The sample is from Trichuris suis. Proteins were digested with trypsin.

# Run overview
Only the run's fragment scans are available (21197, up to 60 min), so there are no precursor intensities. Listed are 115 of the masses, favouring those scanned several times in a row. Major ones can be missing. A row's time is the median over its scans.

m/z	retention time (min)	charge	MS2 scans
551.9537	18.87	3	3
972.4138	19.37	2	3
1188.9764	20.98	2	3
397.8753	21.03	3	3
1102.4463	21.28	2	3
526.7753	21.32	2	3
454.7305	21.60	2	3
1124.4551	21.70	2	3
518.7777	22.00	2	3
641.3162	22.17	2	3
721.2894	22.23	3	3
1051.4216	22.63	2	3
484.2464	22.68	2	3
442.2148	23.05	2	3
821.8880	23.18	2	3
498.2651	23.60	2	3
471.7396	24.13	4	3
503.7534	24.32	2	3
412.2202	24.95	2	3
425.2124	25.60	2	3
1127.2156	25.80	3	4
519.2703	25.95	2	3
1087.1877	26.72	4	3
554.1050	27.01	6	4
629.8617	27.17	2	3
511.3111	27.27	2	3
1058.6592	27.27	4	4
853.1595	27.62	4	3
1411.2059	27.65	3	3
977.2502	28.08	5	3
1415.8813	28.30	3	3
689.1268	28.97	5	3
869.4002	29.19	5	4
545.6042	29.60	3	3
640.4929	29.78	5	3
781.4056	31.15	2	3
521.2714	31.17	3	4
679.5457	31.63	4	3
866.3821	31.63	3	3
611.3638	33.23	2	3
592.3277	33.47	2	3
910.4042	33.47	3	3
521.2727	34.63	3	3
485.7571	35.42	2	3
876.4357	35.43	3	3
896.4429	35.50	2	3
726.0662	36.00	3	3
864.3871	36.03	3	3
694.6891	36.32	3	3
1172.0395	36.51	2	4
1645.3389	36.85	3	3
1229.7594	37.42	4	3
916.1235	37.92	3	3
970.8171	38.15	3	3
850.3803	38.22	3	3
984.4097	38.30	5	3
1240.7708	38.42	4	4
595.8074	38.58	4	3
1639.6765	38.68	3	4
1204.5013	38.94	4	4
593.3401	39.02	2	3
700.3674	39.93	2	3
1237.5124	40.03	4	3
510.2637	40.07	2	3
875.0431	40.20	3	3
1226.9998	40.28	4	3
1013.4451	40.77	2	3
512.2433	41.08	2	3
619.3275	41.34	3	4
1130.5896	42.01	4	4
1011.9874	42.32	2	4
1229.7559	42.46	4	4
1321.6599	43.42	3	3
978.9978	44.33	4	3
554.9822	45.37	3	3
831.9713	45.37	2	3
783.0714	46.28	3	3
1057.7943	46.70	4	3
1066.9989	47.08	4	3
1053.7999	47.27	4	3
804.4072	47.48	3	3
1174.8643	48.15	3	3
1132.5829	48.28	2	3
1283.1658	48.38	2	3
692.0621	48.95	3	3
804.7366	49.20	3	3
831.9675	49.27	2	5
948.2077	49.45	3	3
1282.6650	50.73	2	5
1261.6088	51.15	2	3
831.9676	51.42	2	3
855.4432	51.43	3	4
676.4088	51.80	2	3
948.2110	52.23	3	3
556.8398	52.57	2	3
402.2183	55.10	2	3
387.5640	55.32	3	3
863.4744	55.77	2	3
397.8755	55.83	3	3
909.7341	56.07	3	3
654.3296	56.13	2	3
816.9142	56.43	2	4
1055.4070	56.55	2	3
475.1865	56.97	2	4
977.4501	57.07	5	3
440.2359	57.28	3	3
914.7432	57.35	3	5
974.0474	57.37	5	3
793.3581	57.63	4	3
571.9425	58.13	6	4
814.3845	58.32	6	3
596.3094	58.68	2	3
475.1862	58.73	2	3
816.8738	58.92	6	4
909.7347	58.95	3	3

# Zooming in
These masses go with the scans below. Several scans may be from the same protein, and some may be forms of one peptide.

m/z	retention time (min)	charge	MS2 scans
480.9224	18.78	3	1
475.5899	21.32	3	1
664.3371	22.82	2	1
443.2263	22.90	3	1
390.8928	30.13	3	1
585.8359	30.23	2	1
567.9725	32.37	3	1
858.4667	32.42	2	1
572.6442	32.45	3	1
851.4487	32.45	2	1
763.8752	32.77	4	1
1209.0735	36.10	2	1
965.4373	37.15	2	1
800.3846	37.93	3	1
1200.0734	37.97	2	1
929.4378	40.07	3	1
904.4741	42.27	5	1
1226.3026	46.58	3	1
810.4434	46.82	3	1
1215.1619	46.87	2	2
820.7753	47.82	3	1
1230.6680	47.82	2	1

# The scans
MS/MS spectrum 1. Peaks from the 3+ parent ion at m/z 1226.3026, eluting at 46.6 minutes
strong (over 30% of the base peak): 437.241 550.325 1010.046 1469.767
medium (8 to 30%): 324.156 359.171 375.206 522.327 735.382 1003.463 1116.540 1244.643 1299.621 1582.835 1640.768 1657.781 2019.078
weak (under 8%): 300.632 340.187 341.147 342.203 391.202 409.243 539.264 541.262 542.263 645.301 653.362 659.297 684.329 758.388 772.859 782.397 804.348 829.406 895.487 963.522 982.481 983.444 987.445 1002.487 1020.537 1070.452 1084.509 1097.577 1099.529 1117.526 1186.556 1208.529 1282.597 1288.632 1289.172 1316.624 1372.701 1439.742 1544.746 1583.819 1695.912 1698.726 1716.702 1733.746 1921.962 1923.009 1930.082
Labelled peaks: y5 653.36, y6 +E 782.40, y7 +I 895.49, y9 +TT 1097.58, y10 +F 1244.64, y11 +Q 1372.70, y12 +P 1469.77, y12(2+) 735.38, y13 +I 1582.84, y14 +L 1695.91, y17 +PPE 2019.08, y17(2+) 1010.05, b3 +NPF 359.17, b7 804.35, b9 +AQ 1003.46, b10 +I 1116.54, b12 +AE 1316.62, b15 +NNL 1657.78, b10-17 1099.53, b12-17 1299.62, b15-17 1640.77, a12 1288.63, internal PPE 324.16, internal PEL 340.19, internal LPPE 437.24
Assignment: NPFPANYAQIAENNLPPELIPQFTTIEYTLTR at M+1, probable, 90%

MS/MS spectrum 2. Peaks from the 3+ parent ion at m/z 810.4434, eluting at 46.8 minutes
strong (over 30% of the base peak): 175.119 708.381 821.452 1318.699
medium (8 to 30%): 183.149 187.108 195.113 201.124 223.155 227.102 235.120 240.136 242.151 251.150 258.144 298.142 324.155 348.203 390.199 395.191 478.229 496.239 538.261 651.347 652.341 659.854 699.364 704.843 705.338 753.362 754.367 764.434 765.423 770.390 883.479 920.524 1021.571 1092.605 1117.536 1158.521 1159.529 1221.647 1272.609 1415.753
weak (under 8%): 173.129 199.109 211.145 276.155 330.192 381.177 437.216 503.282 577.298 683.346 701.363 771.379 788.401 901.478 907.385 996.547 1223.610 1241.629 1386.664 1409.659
Labelled peaks: y1 +R 175.12, y3 +FD 437.22, y4 +T 538.26, y5 +I 651.35, y6 +L 764.43, y7 +G 821.45, y8 +V 920.52, y9 +T 1021.57, y10 +A 1092.61, y11 +E 1221.65, y12 +P 1318.70, y12(2+) 659.85, y13 +P 1415.75, y13(2+) 708.38, b3 +GSL 258.14, b7 701.36, b8 +S 788.40, b9 +L 901.48, b3-18 240.14, b8-18 770.39, b8-17 771.38, b9-18 883.48, b10-18 996.55, internal SL-28 173.13, internal LP-28 183.15, internal PP 195.11, internal PE-28 199.11, internal SL 201.12, internal LP 211.15, internal PE 227.10, internal LQ 242.15, internal PEA 298.14, internal PPE 324.16, internal PPEA 395.19, internal PPEAT 496.24
Assignment: GSLQMALSLLPPEATVGLITFDR, secure, 99%

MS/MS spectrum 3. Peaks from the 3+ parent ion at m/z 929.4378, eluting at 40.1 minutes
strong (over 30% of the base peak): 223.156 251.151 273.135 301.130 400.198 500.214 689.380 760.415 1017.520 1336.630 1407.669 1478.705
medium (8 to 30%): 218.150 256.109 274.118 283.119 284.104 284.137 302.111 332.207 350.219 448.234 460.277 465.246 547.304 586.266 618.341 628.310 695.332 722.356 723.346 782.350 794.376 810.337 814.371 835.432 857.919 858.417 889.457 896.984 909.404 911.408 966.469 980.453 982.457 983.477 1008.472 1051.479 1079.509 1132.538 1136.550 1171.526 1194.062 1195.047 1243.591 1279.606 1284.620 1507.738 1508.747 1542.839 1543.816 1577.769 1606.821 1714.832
Labelled peaks: y4 448.23, y5 +V 547.30, y6 +A 618.34, y7 +A 689.38, y8 +A 760.42, y9 +E 889.46, y10 +Q 1017.52, y11 +D 1132.54, y12 +F 1279.61, y13 +G 1336.63, y14 +A 1407.67, y15 +A 1478.71, y16 +V 1577.77, y17 +H 1714.83, y17(2+) 857.92, y23(2+) 1136.55, y24(2+) +D 1194.06, y25(2+) +V 1243.59, b2 +NW 301.13, b3 +V 400.20, b5 +DA 586.27, y14-18(2+) 695.33, b2-18 283.12, b2-17 284.10, a2 273.14, y17(2+) isotope 858.42
Assignment: NWVDAAEQSAHVAAGFDQEAAAVAMAR, secure, 99%
Likely also present: HLVDQELM(+15.99)GMLIELAK, 2+, precursor 928.49. Ions: y2 218.15, b2 251.15, b3 350.22, y4 460.28, b4 465.25, b7 835.43

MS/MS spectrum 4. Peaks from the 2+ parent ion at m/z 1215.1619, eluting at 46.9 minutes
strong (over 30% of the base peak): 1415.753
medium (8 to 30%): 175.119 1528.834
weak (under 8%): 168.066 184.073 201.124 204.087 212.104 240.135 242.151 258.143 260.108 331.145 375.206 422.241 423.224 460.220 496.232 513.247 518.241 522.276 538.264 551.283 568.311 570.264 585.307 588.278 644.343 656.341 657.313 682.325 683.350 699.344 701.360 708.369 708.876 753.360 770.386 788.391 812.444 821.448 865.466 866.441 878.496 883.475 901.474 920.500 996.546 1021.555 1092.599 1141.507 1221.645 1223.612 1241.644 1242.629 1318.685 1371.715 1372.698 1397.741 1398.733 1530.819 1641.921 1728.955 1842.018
The same neutral mass as scan 2, in a different charge state and at about the same time. Shared peaks include that scan's y4, y7, y9, y10, y11, y12, y13 and y13(2+).
Labelled peaks: y1 +R 175.12, y4 +TFD 538.26, y7 +GLI 821.45, y9 +TV 1021.56, y10 +A 1092.60, y11 +E 1221.65, y12 +P 1318.69, y13 +P 1415.75, y13(2+) 708.37, y14 +L 1528.83, y15 +L 1641.92, y16 +S 1728.96, y17 +L 1842.02, b3 +GSL 258.14, b6 +QMA 588.28, b7 +L 701.36, b8 +S 788.39, b9 +L 901.47, y13-18 1397.74, y13-17 1398.73, y15-18(2+) 812.44, b3-18 240.14, b6-18 570.26, b7-18 683.35, b8-18 770.39, b9-18 883.48, b10-18 996.55, internal SL 201.12, internal LQ 242.15, internal QM 260.11, internal QMA 331.15, internal SLQM 460.22, y13(2+) isotope 708.88
Assignment: GSLQMALSLLPPEATVGLITFDR, secure, 99%

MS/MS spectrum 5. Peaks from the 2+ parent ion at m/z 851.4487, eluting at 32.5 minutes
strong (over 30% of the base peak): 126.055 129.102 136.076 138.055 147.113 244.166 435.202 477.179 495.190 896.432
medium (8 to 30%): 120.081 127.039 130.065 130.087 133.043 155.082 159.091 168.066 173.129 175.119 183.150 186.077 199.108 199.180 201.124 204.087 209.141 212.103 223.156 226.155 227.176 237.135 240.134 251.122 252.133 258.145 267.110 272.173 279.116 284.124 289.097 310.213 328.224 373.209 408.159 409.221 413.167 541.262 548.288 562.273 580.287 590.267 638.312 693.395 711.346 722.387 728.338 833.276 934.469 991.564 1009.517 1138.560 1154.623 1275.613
Labelled peaks: y1 +K 147.11, y3 +C(+57.02)Q 435.20, y4 +I 548.29, y5 +Y 711.35, y7 +GQ 896.43, y8 +I 1009.52, y9 +E 1138.56, y10 +H 1275.61, y10(2+) 638.31, b2 +LL 227.18, b3 +T 328.22, b6 +VHE 693.40, b9 +IGQ 991.56, b10 +Y 1154.62, y1-18 129.10, y1-17 130.09, y2-17 258.15, b3-18 310.21, a2 199.18, Imm-C(cam) 133.04, Imm-Y 136.08
Assignment: LLTVHEIGQYIC(+57.02)QK, probable, 90%

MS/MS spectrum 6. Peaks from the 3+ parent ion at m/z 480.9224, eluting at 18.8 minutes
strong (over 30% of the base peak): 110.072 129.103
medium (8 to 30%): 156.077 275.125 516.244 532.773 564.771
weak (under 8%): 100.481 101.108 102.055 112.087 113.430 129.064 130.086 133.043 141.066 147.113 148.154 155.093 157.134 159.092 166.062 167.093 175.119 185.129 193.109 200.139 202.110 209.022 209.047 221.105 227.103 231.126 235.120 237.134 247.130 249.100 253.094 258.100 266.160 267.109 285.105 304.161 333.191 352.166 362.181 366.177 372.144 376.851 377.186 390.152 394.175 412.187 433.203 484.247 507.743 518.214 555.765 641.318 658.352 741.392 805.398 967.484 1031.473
Labelled peaks: y1 +R 175.12, y2 +E 304.16, y3 +E 433.20, y5 +PK 658.35, y6 +M(+15.99) 805.40, y8 +PE 1031.47, y8(2+) 516.24, y9(2+) +P 564.77, y9(3+) 376.85, b2 +IA 185.13, y5-17 641.32, y6-64 741.39, y8-64 967.48, y8-64(2+) 484.25, y9-64(2+) 532.77, y9-18(2+) 555.77, a2 157.13, Imm-K 101.11, Imm-E 102.06, Imm-R-17 112.09
Assignment: IAKPPEM(+15.99)PKEER, secure, 99%

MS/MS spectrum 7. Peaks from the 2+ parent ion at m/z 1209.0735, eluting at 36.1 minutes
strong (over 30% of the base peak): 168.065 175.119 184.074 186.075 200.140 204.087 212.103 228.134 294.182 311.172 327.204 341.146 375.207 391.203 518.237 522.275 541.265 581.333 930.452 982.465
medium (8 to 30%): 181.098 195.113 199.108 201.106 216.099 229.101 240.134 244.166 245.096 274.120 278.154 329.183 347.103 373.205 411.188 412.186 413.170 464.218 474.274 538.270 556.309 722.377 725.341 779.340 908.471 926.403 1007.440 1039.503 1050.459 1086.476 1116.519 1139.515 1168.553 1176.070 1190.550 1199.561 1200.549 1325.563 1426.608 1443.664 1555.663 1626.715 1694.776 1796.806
Labelled peaks: y2 +FK 294.18, y5 +SSL 581.33, y8 +SFD 930.45, y10 +AD 1116.52, b2 +NL 228.13, b3 +T 329.18, b5 +NL 556.31, b9 908.47, b10 +M 1039.50, y14-18 1626.72, b3-18 311.17, a2 200.14, prec-64(2+) 1176.07, prec-17(2+) 1199.56, internal TGG 216.10
Assignment: NLTNLTGGHMIM(+15.99)ADSFDSSLFK at M+2, probable, 85% / anything else, outside chance, 15%

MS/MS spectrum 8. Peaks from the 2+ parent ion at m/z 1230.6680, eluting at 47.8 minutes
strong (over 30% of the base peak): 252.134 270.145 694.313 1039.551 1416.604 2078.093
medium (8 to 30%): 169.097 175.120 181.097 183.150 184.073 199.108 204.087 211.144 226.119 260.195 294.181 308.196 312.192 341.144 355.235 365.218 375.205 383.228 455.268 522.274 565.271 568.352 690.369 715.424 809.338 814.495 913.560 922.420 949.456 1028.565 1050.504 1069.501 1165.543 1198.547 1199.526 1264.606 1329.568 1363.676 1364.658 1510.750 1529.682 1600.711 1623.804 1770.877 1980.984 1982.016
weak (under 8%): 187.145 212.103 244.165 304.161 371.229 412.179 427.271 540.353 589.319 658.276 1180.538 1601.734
Labelled peaks: y2 +LK 260.20, y5 +AEE 589.32, y6 +T 690.37, y8 +C(+57.02)V 949.46, y9 +T 1050.50, y10 +D 1165.54, y11 +V 1264.61, y12 +V 1363.68, y13 +F 1510.75, y14 +L 1623.80, y15 +F 1770.88, y18 +PPI 2078.09, y18(2+) 1039.55, b2 +AP 169.10, b3 +T 270.15, b4 +L 383.23, y3-18 371.23, b3-18 252.13, b4-18 365.22, a4 355.24, internal PT-18 181.10, internal LP-28 183.15, internal PT 199.11, internal LP 211.14, internal PTL-18 294.18, internal LPP 308.20, internal PTL 312.19, internal PPIF 455.27, internal PPIFL 568.35
Assignment: APTLPPIFLFVVDTC(+57.02)VTAEELK, probable, 90%

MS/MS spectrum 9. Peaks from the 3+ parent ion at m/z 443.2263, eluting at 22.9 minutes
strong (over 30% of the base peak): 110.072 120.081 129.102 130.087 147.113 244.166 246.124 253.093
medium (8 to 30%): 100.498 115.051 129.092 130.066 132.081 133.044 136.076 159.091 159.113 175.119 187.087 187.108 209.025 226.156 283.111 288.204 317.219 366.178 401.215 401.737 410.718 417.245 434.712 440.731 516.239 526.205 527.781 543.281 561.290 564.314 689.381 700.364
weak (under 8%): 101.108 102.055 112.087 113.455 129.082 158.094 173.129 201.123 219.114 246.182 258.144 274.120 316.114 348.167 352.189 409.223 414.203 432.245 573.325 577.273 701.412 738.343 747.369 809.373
Labelled peaks: y1 +K 147.11, y2 +V 246.18, y3 +A 317.22, y3(2+) 159.11, y4 +D 432.25, y5 +E 561.29, y6 +K 689.38, y7(2+) +I 401.74, y9(2+) +HD 527.78, y9(3+) 352.19, b2 +SW 274.12, b4 +HD 526.21, y1-18 129.10, y1-17 130.09, y5-18 543.28, a2 246.12, internal EDA 316.11, internal HDI 366.18, Imm-K 101.11, Imm-E 102.06, Imm-H 110.07, Imm-W 159.09
Assignment: SWHDIKEDAVK, secure, 99%

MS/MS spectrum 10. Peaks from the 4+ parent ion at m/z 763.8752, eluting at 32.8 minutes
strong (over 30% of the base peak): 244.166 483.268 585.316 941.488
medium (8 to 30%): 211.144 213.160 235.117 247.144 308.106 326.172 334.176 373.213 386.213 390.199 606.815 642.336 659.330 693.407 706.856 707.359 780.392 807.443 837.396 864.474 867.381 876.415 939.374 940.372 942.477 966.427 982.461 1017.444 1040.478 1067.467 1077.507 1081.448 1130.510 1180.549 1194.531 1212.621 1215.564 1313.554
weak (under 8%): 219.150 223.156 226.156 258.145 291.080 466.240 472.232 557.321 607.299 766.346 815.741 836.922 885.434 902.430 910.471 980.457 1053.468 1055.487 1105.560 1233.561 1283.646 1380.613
Labelled peaks: y4 386.21, y5 +P 483.27, y7 +PI 693.41, y8 +N 807.44, y9 +G 864.47, y13 1212.62, y13(2+) 606.82, y14 +A 1283.65, y14(2+) 642.34, y15(2+) +E 706.86, y16(2+) +F 780.39, y17(2+) +L 836.92, y18(2+) +F 910.47, y22(2+) 1105.56, b2 +FC(+57.02) 308.11, b11 1233.56, b12 +F 1380.61, b22(2+) 1180.55, y5-17 466.24, b11-18 1215.56, b15-18(2+) 876.42, y15(2+) isotope 707.36
Assignment: FC(+57.02)SLTPHSTTTFLFEAGGPHGNPIPPGGR, probable, 90%

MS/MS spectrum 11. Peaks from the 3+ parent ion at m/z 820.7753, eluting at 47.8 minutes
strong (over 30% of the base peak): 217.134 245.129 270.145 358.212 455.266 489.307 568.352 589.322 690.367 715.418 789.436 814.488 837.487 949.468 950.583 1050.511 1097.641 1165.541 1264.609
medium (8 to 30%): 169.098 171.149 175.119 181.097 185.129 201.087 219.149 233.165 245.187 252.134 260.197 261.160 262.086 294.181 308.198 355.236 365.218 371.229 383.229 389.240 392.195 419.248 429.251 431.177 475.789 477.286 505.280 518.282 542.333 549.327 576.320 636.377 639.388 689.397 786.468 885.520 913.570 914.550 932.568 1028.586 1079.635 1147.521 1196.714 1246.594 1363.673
The same neutral mass as scan 8, at another charge and at about the same time. Recurring here: scan 8's y2, y5, y6, y8, y9, y10, y11 and y12.
Labelled peaks: y2 +LK 260.20, y3 +E 389.24, y4 +E 518.28, y5 +A 589.32, y6 +T 690.37, y7 +V 789.44, y8 +C(+57.02) 949.47, y9 +T 1050.51, y10 +D 1165.54, y11 +V 1264.61, y12 +V 1363.67, b2 +AP 169.10, b3 +T 270.15, b4 +L 383.23, b8 837.49, b10 +LF 1097.64, b11 +V 1196.71, y3-18 371.23, y10-18 1147.52, y11-18 1246.59, b3-18 252.13, b4-18 365.22, b9-18 932.57, b10-18 1079.64, a4 355.24, internal AE 201.09, internal IF-28 233.17, internal IF 261.16, internal TC(+57.02) 262.09, internal LPP 308.20, internal PIF 358.21, internal TAEE 431.18, internal PPIF 455.27, internal PPIFL 568.35, internal PPIFLF 715.42
Assignment: APTLPPIFLFVVDTC(+57.02)VTAEELK, secure, 99%

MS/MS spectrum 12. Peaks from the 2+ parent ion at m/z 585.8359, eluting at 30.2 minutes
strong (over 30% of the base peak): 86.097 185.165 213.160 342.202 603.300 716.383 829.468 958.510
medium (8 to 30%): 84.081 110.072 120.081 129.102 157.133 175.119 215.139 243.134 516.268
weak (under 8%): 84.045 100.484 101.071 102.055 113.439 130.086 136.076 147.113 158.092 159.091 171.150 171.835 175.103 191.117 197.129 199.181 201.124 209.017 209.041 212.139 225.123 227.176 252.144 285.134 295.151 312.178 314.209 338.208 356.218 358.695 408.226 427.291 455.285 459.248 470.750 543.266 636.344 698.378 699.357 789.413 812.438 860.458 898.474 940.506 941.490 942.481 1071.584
Labelled peaks: y1 +R 175.12, y2 +H 312.18, y3 +F 459.25, y4 +G 516.27, y5 +S 603.30, y6 +I 716.38, y6(2+) 358.70, y7 +I 829.47, y8 +E 958.51, b2 +VI 213.16, b3 +E 342.20, b4 +I 455.29, y1-17 158.09, y2-17 295.15, y6-18 698.38, y6-17 699.36, y7-17 812.44, y8-18 940.51, y8-17 941.49, y8-18(2+) 470.75, a2 185.17, a3 314.21, a4 427.29, internal II-28 199.18, internal IS 201.12, internal IE-28 215.14, internal IE-18 225.12, internal II 227.18, internal IE 243.13, internal FH 285.13, internal IEI-18 338.21, internal IEI 356.22, Imm-E-18 84.05, Imm-L/I 86.10, Imm-E 102.06, Imm-H 110.07, Imm-F 120.08
Assignment: VIEIISGFHR, secure, 99%

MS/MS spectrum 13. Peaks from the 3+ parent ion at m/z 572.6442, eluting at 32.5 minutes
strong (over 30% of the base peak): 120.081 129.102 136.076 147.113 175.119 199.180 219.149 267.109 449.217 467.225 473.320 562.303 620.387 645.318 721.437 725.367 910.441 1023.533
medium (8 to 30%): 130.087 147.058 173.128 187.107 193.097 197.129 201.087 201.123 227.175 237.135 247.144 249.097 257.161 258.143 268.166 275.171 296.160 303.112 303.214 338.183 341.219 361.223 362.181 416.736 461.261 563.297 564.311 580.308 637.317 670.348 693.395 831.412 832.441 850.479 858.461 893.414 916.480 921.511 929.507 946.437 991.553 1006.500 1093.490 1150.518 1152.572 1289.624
Against scan 5, this peptide measures about 14.03 Da heavier. The peaks in common include scan 5's b2, b6, b9 and y1. Shifted by that mass: that scan's y4 to 562.30, y5 to 725.37, y7 to 910.44, y8 to 1023.53, y9 to 1152.57.
Labelled peaks: y1 +K 147.11, y2 +Q 275.17, y3 +C(+71.04) 449.22, y4 +I 562.30, y5 +Y 725.37, y7 +GQ 910.44, y8 +I 1023.53, y9 +E 1152.57, y10 +H 1289.62, y10(2+) 645.32, b2 +LL 227.18, b6 693.40, b9 +IGQ 991.55, y1-18 129.10, y1-17 130.09, y2-18 257.16, y2-17 258.14, y7-17 893.41, y8-17 1006.50, a2 199.18, prec(2+) 858.46, internal TVH 338.18, internal TVHE 467.23, Imm-Y 136.08
Assignment: LLTVHEIGQYIC(+71.04)QK, probable, 90%

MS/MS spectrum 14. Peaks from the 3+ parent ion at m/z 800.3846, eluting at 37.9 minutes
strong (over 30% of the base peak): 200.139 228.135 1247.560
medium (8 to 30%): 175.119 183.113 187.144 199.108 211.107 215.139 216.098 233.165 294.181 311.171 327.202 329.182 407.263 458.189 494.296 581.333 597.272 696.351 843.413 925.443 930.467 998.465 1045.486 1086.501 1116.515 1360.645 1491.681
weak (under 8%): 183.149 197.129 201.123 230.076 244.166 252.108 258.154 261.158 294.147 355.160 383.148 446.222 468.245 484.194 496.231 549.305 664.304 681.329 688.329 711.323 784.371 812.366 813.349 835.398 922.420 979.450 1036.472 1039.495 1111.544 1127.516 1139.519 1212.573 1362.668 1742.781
Labelled peaks: y2 +FK 294.18, y3 +L 407.26, y4 +S 494.30, y5 +S 581.33, y6 +D 696.35, y7 +F 843.41, y8 +S 930.47, y9 +D 1045.49, y10 +A 1116.52, y11 +M 1247.56, y12 +I 1360.65, y13 +M 1491.68, y16 +GGH 1742.78, y17(2+) +T 922.42, y20(2+) +TNL 1086.50, b2 +NL 228.14, b3 +T 329.18, b10 1039.50, b2-17 211.11, b3-18 311.17, b9-17(2+) 446.22, a2 200.14, internal SL-18 183.11, internal LT-28 187.14, internal LT-18 197.13, internal SL 201.12, internal LT 215.14, internal TN 216.10, internal LF-28 233.17, internal GGH 252.11, internal LF 261.16, internal GGHM 383.15
Assignment: NLTNLTGGHMIMADSFDSSLFK, secure, 99%

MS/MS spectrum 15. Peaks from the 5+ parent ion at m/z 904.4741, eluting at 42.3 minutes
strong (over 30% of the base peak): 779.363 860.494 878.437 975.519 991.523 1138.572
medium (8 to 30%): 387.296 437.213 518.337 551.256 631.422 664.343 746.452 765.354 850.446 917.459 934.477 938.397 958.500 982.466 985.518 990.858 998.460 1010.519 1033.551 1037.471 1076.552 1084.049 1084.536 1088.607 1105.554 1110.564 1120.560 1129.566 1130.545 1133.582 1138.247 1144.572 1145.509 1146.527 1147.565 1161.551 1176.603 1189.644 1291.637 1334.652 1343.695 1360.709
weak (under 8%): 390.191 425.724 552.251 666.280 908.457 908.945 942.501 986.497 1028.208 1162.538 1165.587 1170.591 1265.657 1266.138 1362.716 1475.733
Labelled peaks: no assignments
Assignment: no peptide assigned

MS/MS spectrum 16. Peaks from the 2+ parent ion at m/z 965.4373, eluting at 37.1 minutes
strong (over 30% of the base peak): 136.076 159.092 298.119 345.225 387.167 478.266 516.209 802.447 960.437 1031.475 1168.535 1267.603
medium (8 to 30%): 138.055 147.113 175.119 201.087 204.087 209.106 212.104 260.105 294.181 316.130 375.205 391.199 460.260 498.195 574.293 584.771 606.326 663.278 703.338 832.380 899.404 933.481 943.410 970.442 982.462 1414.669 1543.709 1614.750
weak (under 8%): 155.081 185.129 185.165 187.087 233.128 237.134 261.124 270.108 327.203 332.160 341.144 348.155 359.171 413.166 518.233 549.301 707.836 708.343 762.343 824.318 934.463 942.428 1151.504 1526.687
Labelled peaks: y1 +R 175.12, y3 +GI 345.23, y5 +ND 574.29, y6 +E 703.34, y7 +E 832.38, y8 +Q 960.44, y9 +A 1031.48, y10 +H 1168.54, y10(2+) 584.77, y11 +V 1267.60, y12 +F 1414.67, y12(2+) 707.84, y13 +E 1543.71, y14 +A 1614.75, b2 +(+42.01)-SW 316.13, b3 +A 387.17, b4 +E 516.21, b5 +F 663.28, b6 +V 762.34, b7 +H 899.40, b8 +A 970.44, y8-18 942.43, y8-17 943.41, y10-17 1151.50, y13-17 1526.69, b2-18 298.12, b4-18 498.20, a3 359.17, internal AE 201.09, internal HA 209.11, internal VH 237.13, internal AEF 348.16, Imm-W 159.09, y12(2+) isotope 708.34
Assignment: (+42.01)-SWAEFVHAQEENDGIR, secure, 99%

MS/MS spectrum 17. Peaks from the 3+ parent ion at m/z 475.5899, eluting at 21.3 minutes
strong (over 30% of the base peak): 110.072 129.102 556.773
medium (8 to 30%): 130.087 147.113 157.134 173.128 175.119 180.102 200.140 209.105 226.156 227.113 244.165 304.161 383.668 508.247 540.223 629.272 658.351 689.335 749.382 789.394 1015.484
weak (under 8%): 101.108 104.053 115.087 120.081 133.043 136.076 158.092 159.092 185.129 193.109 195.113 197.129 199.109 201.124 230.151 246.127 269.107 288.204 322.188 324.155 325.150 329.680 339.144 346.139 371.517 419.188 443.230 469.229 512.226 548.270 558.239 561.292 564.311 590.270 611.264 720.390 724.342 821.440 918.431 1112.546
Relative to scan 6, this peptide measures about 16.00 Da lighter. Shared peaks include scan 6's b2, y1, y2 and y5. Moved by the same mass, divided by the ion's charge: scan 6's y6 to 789.39, y8 to 1015.48, y8(2+) to 508.25, y9(2+) to 556.77, y9(3+) to 371.52.
Labelled peaks: y1 +R 175.12, y2 +E 304.16, y4 +KE 561.29, y5 +P 658.35, y5(2+) 329.68, y6 +M 789.39, y7 +E 918.43, y8 +P 1015.48, y8(2+) 508.25, y9 +P 1112.55, y9(2+) 556.77, y9(3+) 371.52, b2 +IA 185.13, y1-17 158.09, y9-17(2+) 548.27, b4-17(2+) 197.13, a2 157.13, internal PPE 324.16, Imm-K 101.11, Imm-M 104.05
Assignment: IAKPPEMPKEER, secure, 99%

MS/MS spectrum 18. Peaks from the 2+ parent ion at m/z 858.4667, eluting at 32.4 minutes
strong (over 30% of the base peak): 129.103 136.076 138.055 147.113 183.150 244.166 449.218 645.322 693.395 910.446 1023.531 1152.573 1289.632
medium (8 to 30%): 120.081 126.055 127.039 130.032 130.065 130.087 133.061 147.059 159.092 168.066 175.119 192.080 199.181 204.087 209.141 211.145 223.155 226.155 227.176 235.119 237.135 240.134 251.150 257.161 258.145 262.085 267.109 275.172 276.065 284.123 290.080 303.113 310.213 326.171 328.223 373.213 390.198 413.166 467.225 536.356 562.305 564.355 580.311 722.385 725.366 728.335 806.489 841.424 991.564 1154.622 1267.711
Same neutral mass as scan 13, in a different charge state and at about the same time. The peaks in common include scan 13's y3, y4, y5, y7, y8, y9, y10 and y10(2+).
Labelled peaks: y1 +K 147.11, y2 +Q 275.17, y3 +C(+71.04) 449.22, y4 +I 562.31, y5 +Y 725.37, y7 +GQ 910.45, y8 +I 1023.53, y9 +E 1152.57, y10 +H 1289.63, y10(2+) 645.32, b2 +LL 227.18, b3 +T 328.22, b5 +VH 564.36, b6 +E 693.40, b9 +IGQ 991.56, b10 +Y 1154.62, b11 +I 1267.71, y1-18 129.10, y1-17 130.09, y2-18 257.16, y2-17 258.15, b3-18 310.21, a2 199.18, a5 536.36, internal VH-28 209.14, internal VH 237.14, internal HE 267.11, internal C(+71.04)Q 303.11, internal TVHE 467.23, Imm-Y 136.08
Assignment: LLTVHEIGQYIC(+71.04)QK, probable, 90%

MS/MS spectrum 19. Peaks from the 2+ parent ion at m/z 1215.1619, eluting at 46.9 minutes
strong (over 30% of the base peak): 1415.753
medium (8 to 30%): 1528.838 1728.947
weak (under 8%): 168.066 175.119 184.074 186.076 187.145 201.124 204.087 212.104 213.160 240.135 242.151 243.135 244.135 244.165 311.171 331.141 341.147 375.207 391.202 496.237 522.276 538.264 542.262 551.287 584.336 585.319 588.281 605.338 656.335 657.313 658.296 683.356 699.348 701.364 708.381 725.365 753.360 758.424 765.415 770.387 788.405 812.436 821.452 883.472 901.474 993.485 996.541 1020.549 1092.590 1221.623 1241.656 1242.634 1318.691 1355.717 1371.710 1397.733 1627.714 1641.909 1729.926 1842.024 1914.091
The same precursor as scan 4 and at about the same time. Recurring here: that scan's y10, y12, y13, y13(2+), y14, y15, y16 and y17.
Labelled peaks: y1 +R 175.12, y4 +TFD 538.26, y7 +GLI 821.45, y10 +ATV 1092.59, y12 +PE 1318.69, y13 +P 1415.75, y13(2+) 708.38, y14 +L 1528.84, y15 +L 1641.91, y16 +S 1728.95, y17 +L 1842.02, b6 588.28, b7 +L 701.36, b8 +S 788.41, b9 +L 901.47, y13-18 1397.73, b3-18 240.14, b7-18 683.36, b8-18 770.39, b9-18 883.47, b10-18 996.54, internal SL 201.12, internal LQ 242.15, internal QMA 331.14, internal PPEAT 496.24
Assignment: GSLQMALSLLPPEATVGLITFDR, probable, 90%

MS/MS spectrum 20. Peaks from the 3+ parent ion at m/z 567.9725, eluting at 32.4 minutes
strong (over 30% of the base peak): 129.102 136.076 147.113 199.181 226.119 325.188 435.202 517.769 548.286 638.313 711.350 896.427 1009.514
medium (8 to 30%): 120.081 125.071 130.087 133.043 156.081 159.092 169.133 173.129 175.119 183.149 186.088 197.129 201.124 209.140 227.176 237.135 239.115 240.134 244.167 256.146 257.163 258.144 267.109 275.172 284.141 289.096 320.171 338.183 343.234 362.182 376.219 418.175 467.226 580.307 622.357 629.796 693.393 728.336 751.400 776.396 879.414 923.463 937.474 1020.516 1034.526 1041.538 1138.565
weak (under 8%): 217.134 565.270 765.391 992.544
Same neutral mass as scan 5, at another charge and at about the same time. Recurring here: that scan's y1, y3, y4, y5, y7, y8, y9 and y10(2+).
Labelled peaks: y1 +K 147.11, y2 +Q 275.17, y3 +C(+57.02) 435.20, y4 +I 548.29, y5 +Y 711.35, y7 +GQ 896.43, y8 +I 1009.51, y9 +E 1138.57, y10(2+) +H 638.31, b2 +LL 227.18, b6 693.39, y1-18 129.10, y1-17 130.09, y2-18 257.16, y2-17 258.14, y3-17 418.18, y10-17(2+) 629.80, a2 199.18, internal TV-28 173.13, internal GQ 186.09, internal TV 201.12, internal VH-28 209.14, internal VH 237.14, internal HE-28 239.12, internal HE 267.11, internal C(+57.02)Q 289.10, internal TVH-18 320.17, internal TVH 338.18, internal TVHE 467.23, Imm-C(cam) 133.04, Imm-Y 136.08
Assignment: LLTVHEIGQYIC(+57.02)QK, secure, 99%

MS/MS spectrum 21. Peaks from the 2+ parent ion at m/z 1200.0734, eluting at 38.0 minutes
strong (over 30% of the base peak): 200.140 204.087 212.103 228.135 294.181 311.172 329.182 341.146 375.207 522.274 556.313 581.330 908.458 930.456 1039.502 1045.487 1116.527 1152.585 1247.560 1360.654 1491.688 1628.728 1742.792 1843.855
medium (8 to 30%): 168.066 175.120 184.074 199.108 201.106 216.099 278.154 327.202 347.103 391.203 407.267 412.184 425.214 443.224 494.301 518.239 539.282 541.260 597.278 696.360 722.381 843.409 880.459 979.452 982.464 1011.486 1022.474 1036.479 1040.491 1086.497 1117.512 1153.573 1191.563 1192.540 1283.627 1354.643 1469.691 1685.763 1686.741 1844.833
Same neutral mass as scan 14, at another charge and at about the same time. The peaks in common include that scan's y8, y9, y10, y11, y12, y13, y16 and y20(2+).
Labelled peaks: y2 +FK 294.18, y3 +L 407.27, y4 +S 494.30, y5 +S 581.33, y6 +D 696.36, y8 +SF 930.46, y9 +D 1045.49, y10 +A 1116.53, y11 +M 1247.56, y12 +I 1360.65, y13 +M 1491.69, y14 +H 1628.73, y15 +G 1685.76, y16 +G 1742.79, y17 +T 1843.86, y20(2+) +TNL 1086.50, b2 +NL 228.14, b3 +T 329.18, b4 +N 443.22, b5 +L 556.31, b9 908.46, b10 +M 1039.50, b11 +I 1152.59, b12 +M 1283.63, b14 +AD 1469.69, b3-18 311.17, b4-18 425.21, b5-17 539.28, b10-17 1022.47, a2 200.14, a9 880.46, prec-17(2+) 1191.56, internal TN 216.10
Assignment: NLTNLTGGHMIMADSFDSSLFK, secure, 99%

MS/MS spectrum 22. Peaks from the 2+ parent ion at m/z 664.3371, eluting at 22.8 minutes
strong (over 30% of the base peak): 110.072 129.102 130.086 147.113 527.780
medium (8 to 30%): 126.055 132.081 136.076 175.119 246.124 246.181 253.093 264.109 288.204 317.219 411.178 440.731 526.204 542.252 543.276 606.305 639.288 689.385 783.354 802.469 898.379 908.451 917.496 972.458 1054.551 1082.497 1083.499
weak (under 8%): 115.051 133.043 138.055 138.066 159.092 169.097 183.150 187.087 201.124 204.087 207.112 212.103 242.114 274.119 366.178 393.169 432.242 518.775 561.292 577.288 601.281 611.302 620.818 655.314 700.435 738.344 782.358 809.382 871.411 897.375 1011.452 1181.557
Same neutral mass as scan 9, in a different charge state and at about the same time. The peaks in common include scan 9's b4, y1, y2, y3, y4, y5, y6 and y9(2+).
Labelled peaks: y1 +K 147.11, y2 +V 246.18, y3 +A 317.22, y4 +D 432.24, y5 +E 561.29, y6 +K 689.39, y7 +I 802.47, y8 +D 917.50, y9 +H 1054.55, y9(2+) 527.78, y10(2+) +W 620.82, b2 +SW 274.12, b3 +H 411.18, b4 +D 526.20, b5 +I 639.29, b8 +KED 1011.45, b9 +A 1082.50, b10 +V 1181.56, y1-18 129.10, y1-17 130.09, y5-18 543.28, y9-18(2+) 518.78, b3-18 393.17, a2 246.12, internal HD 253.09, internal HDI 366.18, Imm-H 110.07, Imm-W 159.09, b9 isotope 1083.50
Assignment: SWHDIKEDAVK, secure, 99%

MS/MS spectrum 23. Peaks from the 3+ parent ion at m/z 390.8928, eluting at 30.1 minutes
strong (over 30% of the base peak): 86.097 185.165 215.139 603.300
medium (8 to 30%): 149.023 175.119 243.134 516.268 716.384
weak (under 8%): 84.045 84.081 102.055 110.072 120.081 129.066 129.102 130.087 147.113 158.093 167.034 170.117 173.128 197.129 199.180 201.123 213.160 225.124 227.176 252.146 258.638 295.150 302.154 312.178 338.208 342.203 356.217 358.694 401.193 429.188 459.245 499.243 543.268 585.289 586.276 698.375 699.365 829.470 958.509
Same neutral mass as scan 12, at another charge and at about the same time. Shared peaks include that scan's y2, y3, y4, y5, y6, y6(2+), y7 and y8.
Labelled peaks: y1 +R 175.12, y2 +H 312.18, y3 +F 459.25, y4 +G 516.27, y4(2+) 258.64, y5 +S 603.30, y5(2+) 302.15, y6 +I 716.38, y6(2+) 358.69, y7 +I 829.47, y8 +E 958.51, b2 +VI 213.16, b3 +E 342.20, y1-17 158.09, y2-17 295.15, y4-17 499.24, y5-18 585.29, y5-17 586.28, y6-18 698.38, a2 185.17, internal IS-28 173.13, internal II-28 199.18, internal IS 201.12, internal IE-28 215.14, internal IE-18 225.12, internal II 227.18, internal IE 243.13, internal IEI-18 338.21, internal IEI 356.22, internal SGFH 429.19, Imm-E-18 84.05, Imm-L/I 86.10, Imm-E 102.06, Imm-H 110.07, Imm-F 120.08
Assignment: VIEIISGFHR, secure, 99%

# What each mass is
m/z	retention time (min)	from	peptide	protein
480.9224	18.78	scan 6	IAKPPEM(+15.99)PKEER	Acyl carrier protein (A0A085NN80)
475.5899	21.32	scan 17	IAKPPEMPKEER	Acyl carrier protein (A0A085NN80)
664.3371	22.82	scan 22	SWHDIKEDAVK	Protein transport protein SEC23 (A0A085NE30)
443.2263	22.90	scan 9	SWHDIKEDAVK	Protein transport protein SEC23 (A0A085NE30)
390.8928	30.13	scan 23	VIEIISGFHR	Acyl carrier protein (A0A085NN80)
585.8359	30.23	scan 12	VIEIISGFHR	Acyl carrier protein (A0A085NN80)
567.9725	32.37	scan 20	LLTVHEIGQYIC(+57.02)QK	Acyl carrier protein (A0A085NN80)
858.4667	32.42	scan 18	LLTVHEIGQYIC(+71.04)QK	Acyl carrier protein (A0A085NN80)
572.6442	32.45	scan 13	LLTVHEIGQYIC(+71.04)QK	Acyl carrier protein (A0A085NN80)
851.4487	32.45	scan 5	LLTVHEIGQYIC(+57.02)QK	Acyl carrier protein (A0A085NN80)
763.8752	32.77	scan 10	FC(+57.02)SLTPHSTTTFLFEAGGPHGNPIPPGGR	Protein transport protein SEC23 (A0A085NE30)
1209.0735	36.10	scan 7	NLTNLTGGHMIM(+15.99)ADSFDSSLFK at M+2	Protein transport protein SEC23 (A0A085NE30)
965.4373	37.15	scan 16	(+42.01)-SWAEFVHAQEENDGIR	Protein transport protein SEC23 (A0A085NE30)
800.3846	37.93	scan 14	NLTNLTGGHMIMADSFDSSLFK	Protein transport protein SEC23 (A0A085NE30)
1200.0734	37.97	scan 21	NLTNLTGGHMIMADSFDSSLFK	Protein transport protein SEC23 (A0A085NE30)
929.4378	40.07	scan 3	NWVDAAEQSAHVAAGFDQEAAAVAMAR	Protein transport protein SEC23 (A0A085NE30)
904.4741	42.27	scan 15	unassigned	-
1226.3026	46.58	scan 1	NPFPANYAQIAENNLPPELIPQFTTIEYTLTR at M+1	Protein transport protein SEC23 (A0A085NE30)
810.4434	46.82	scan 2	GSLQMALSLLPPEATVGLITFDR	Protein transport protein SEC23 (A0A085NE30)
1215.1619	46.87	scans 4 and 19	GSLQMALSLLPPEATVGLITFDR	Protein transport protein SEC23 (A0A085NE30)
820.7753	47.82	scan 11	APTLPPIFLFVVDTC(+57.02)VTAEELK	Protein transport protein SEC23 (A0A085NE30)
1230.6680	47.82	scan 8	APTLPPIFLFVVDTC(+57.02)VTAEELK	Protein transport protein SEC23 (A0A085NE30)

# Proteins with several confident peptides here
- Scans 1, 2, 3, 4, 7, 8, 9, 10, 11, 14, 16, 19, 21 and 22: 8 peptides of Protein transport protein SEC23 (M514_13949, A0A085NE30). These scans cover residues 2-17, 95-148, 152-174, 322-332, 372-393, 458-486 and 512-538 of its 774 residues.
- Scans 5, 6, 12, 13, 17, 18, 20 and 23: 3 peptides of Acyl carrier protein (M513_01133, A0A085NN80). These scans cover residues 52-63, 74-83 and 130-143 of its 148 residues.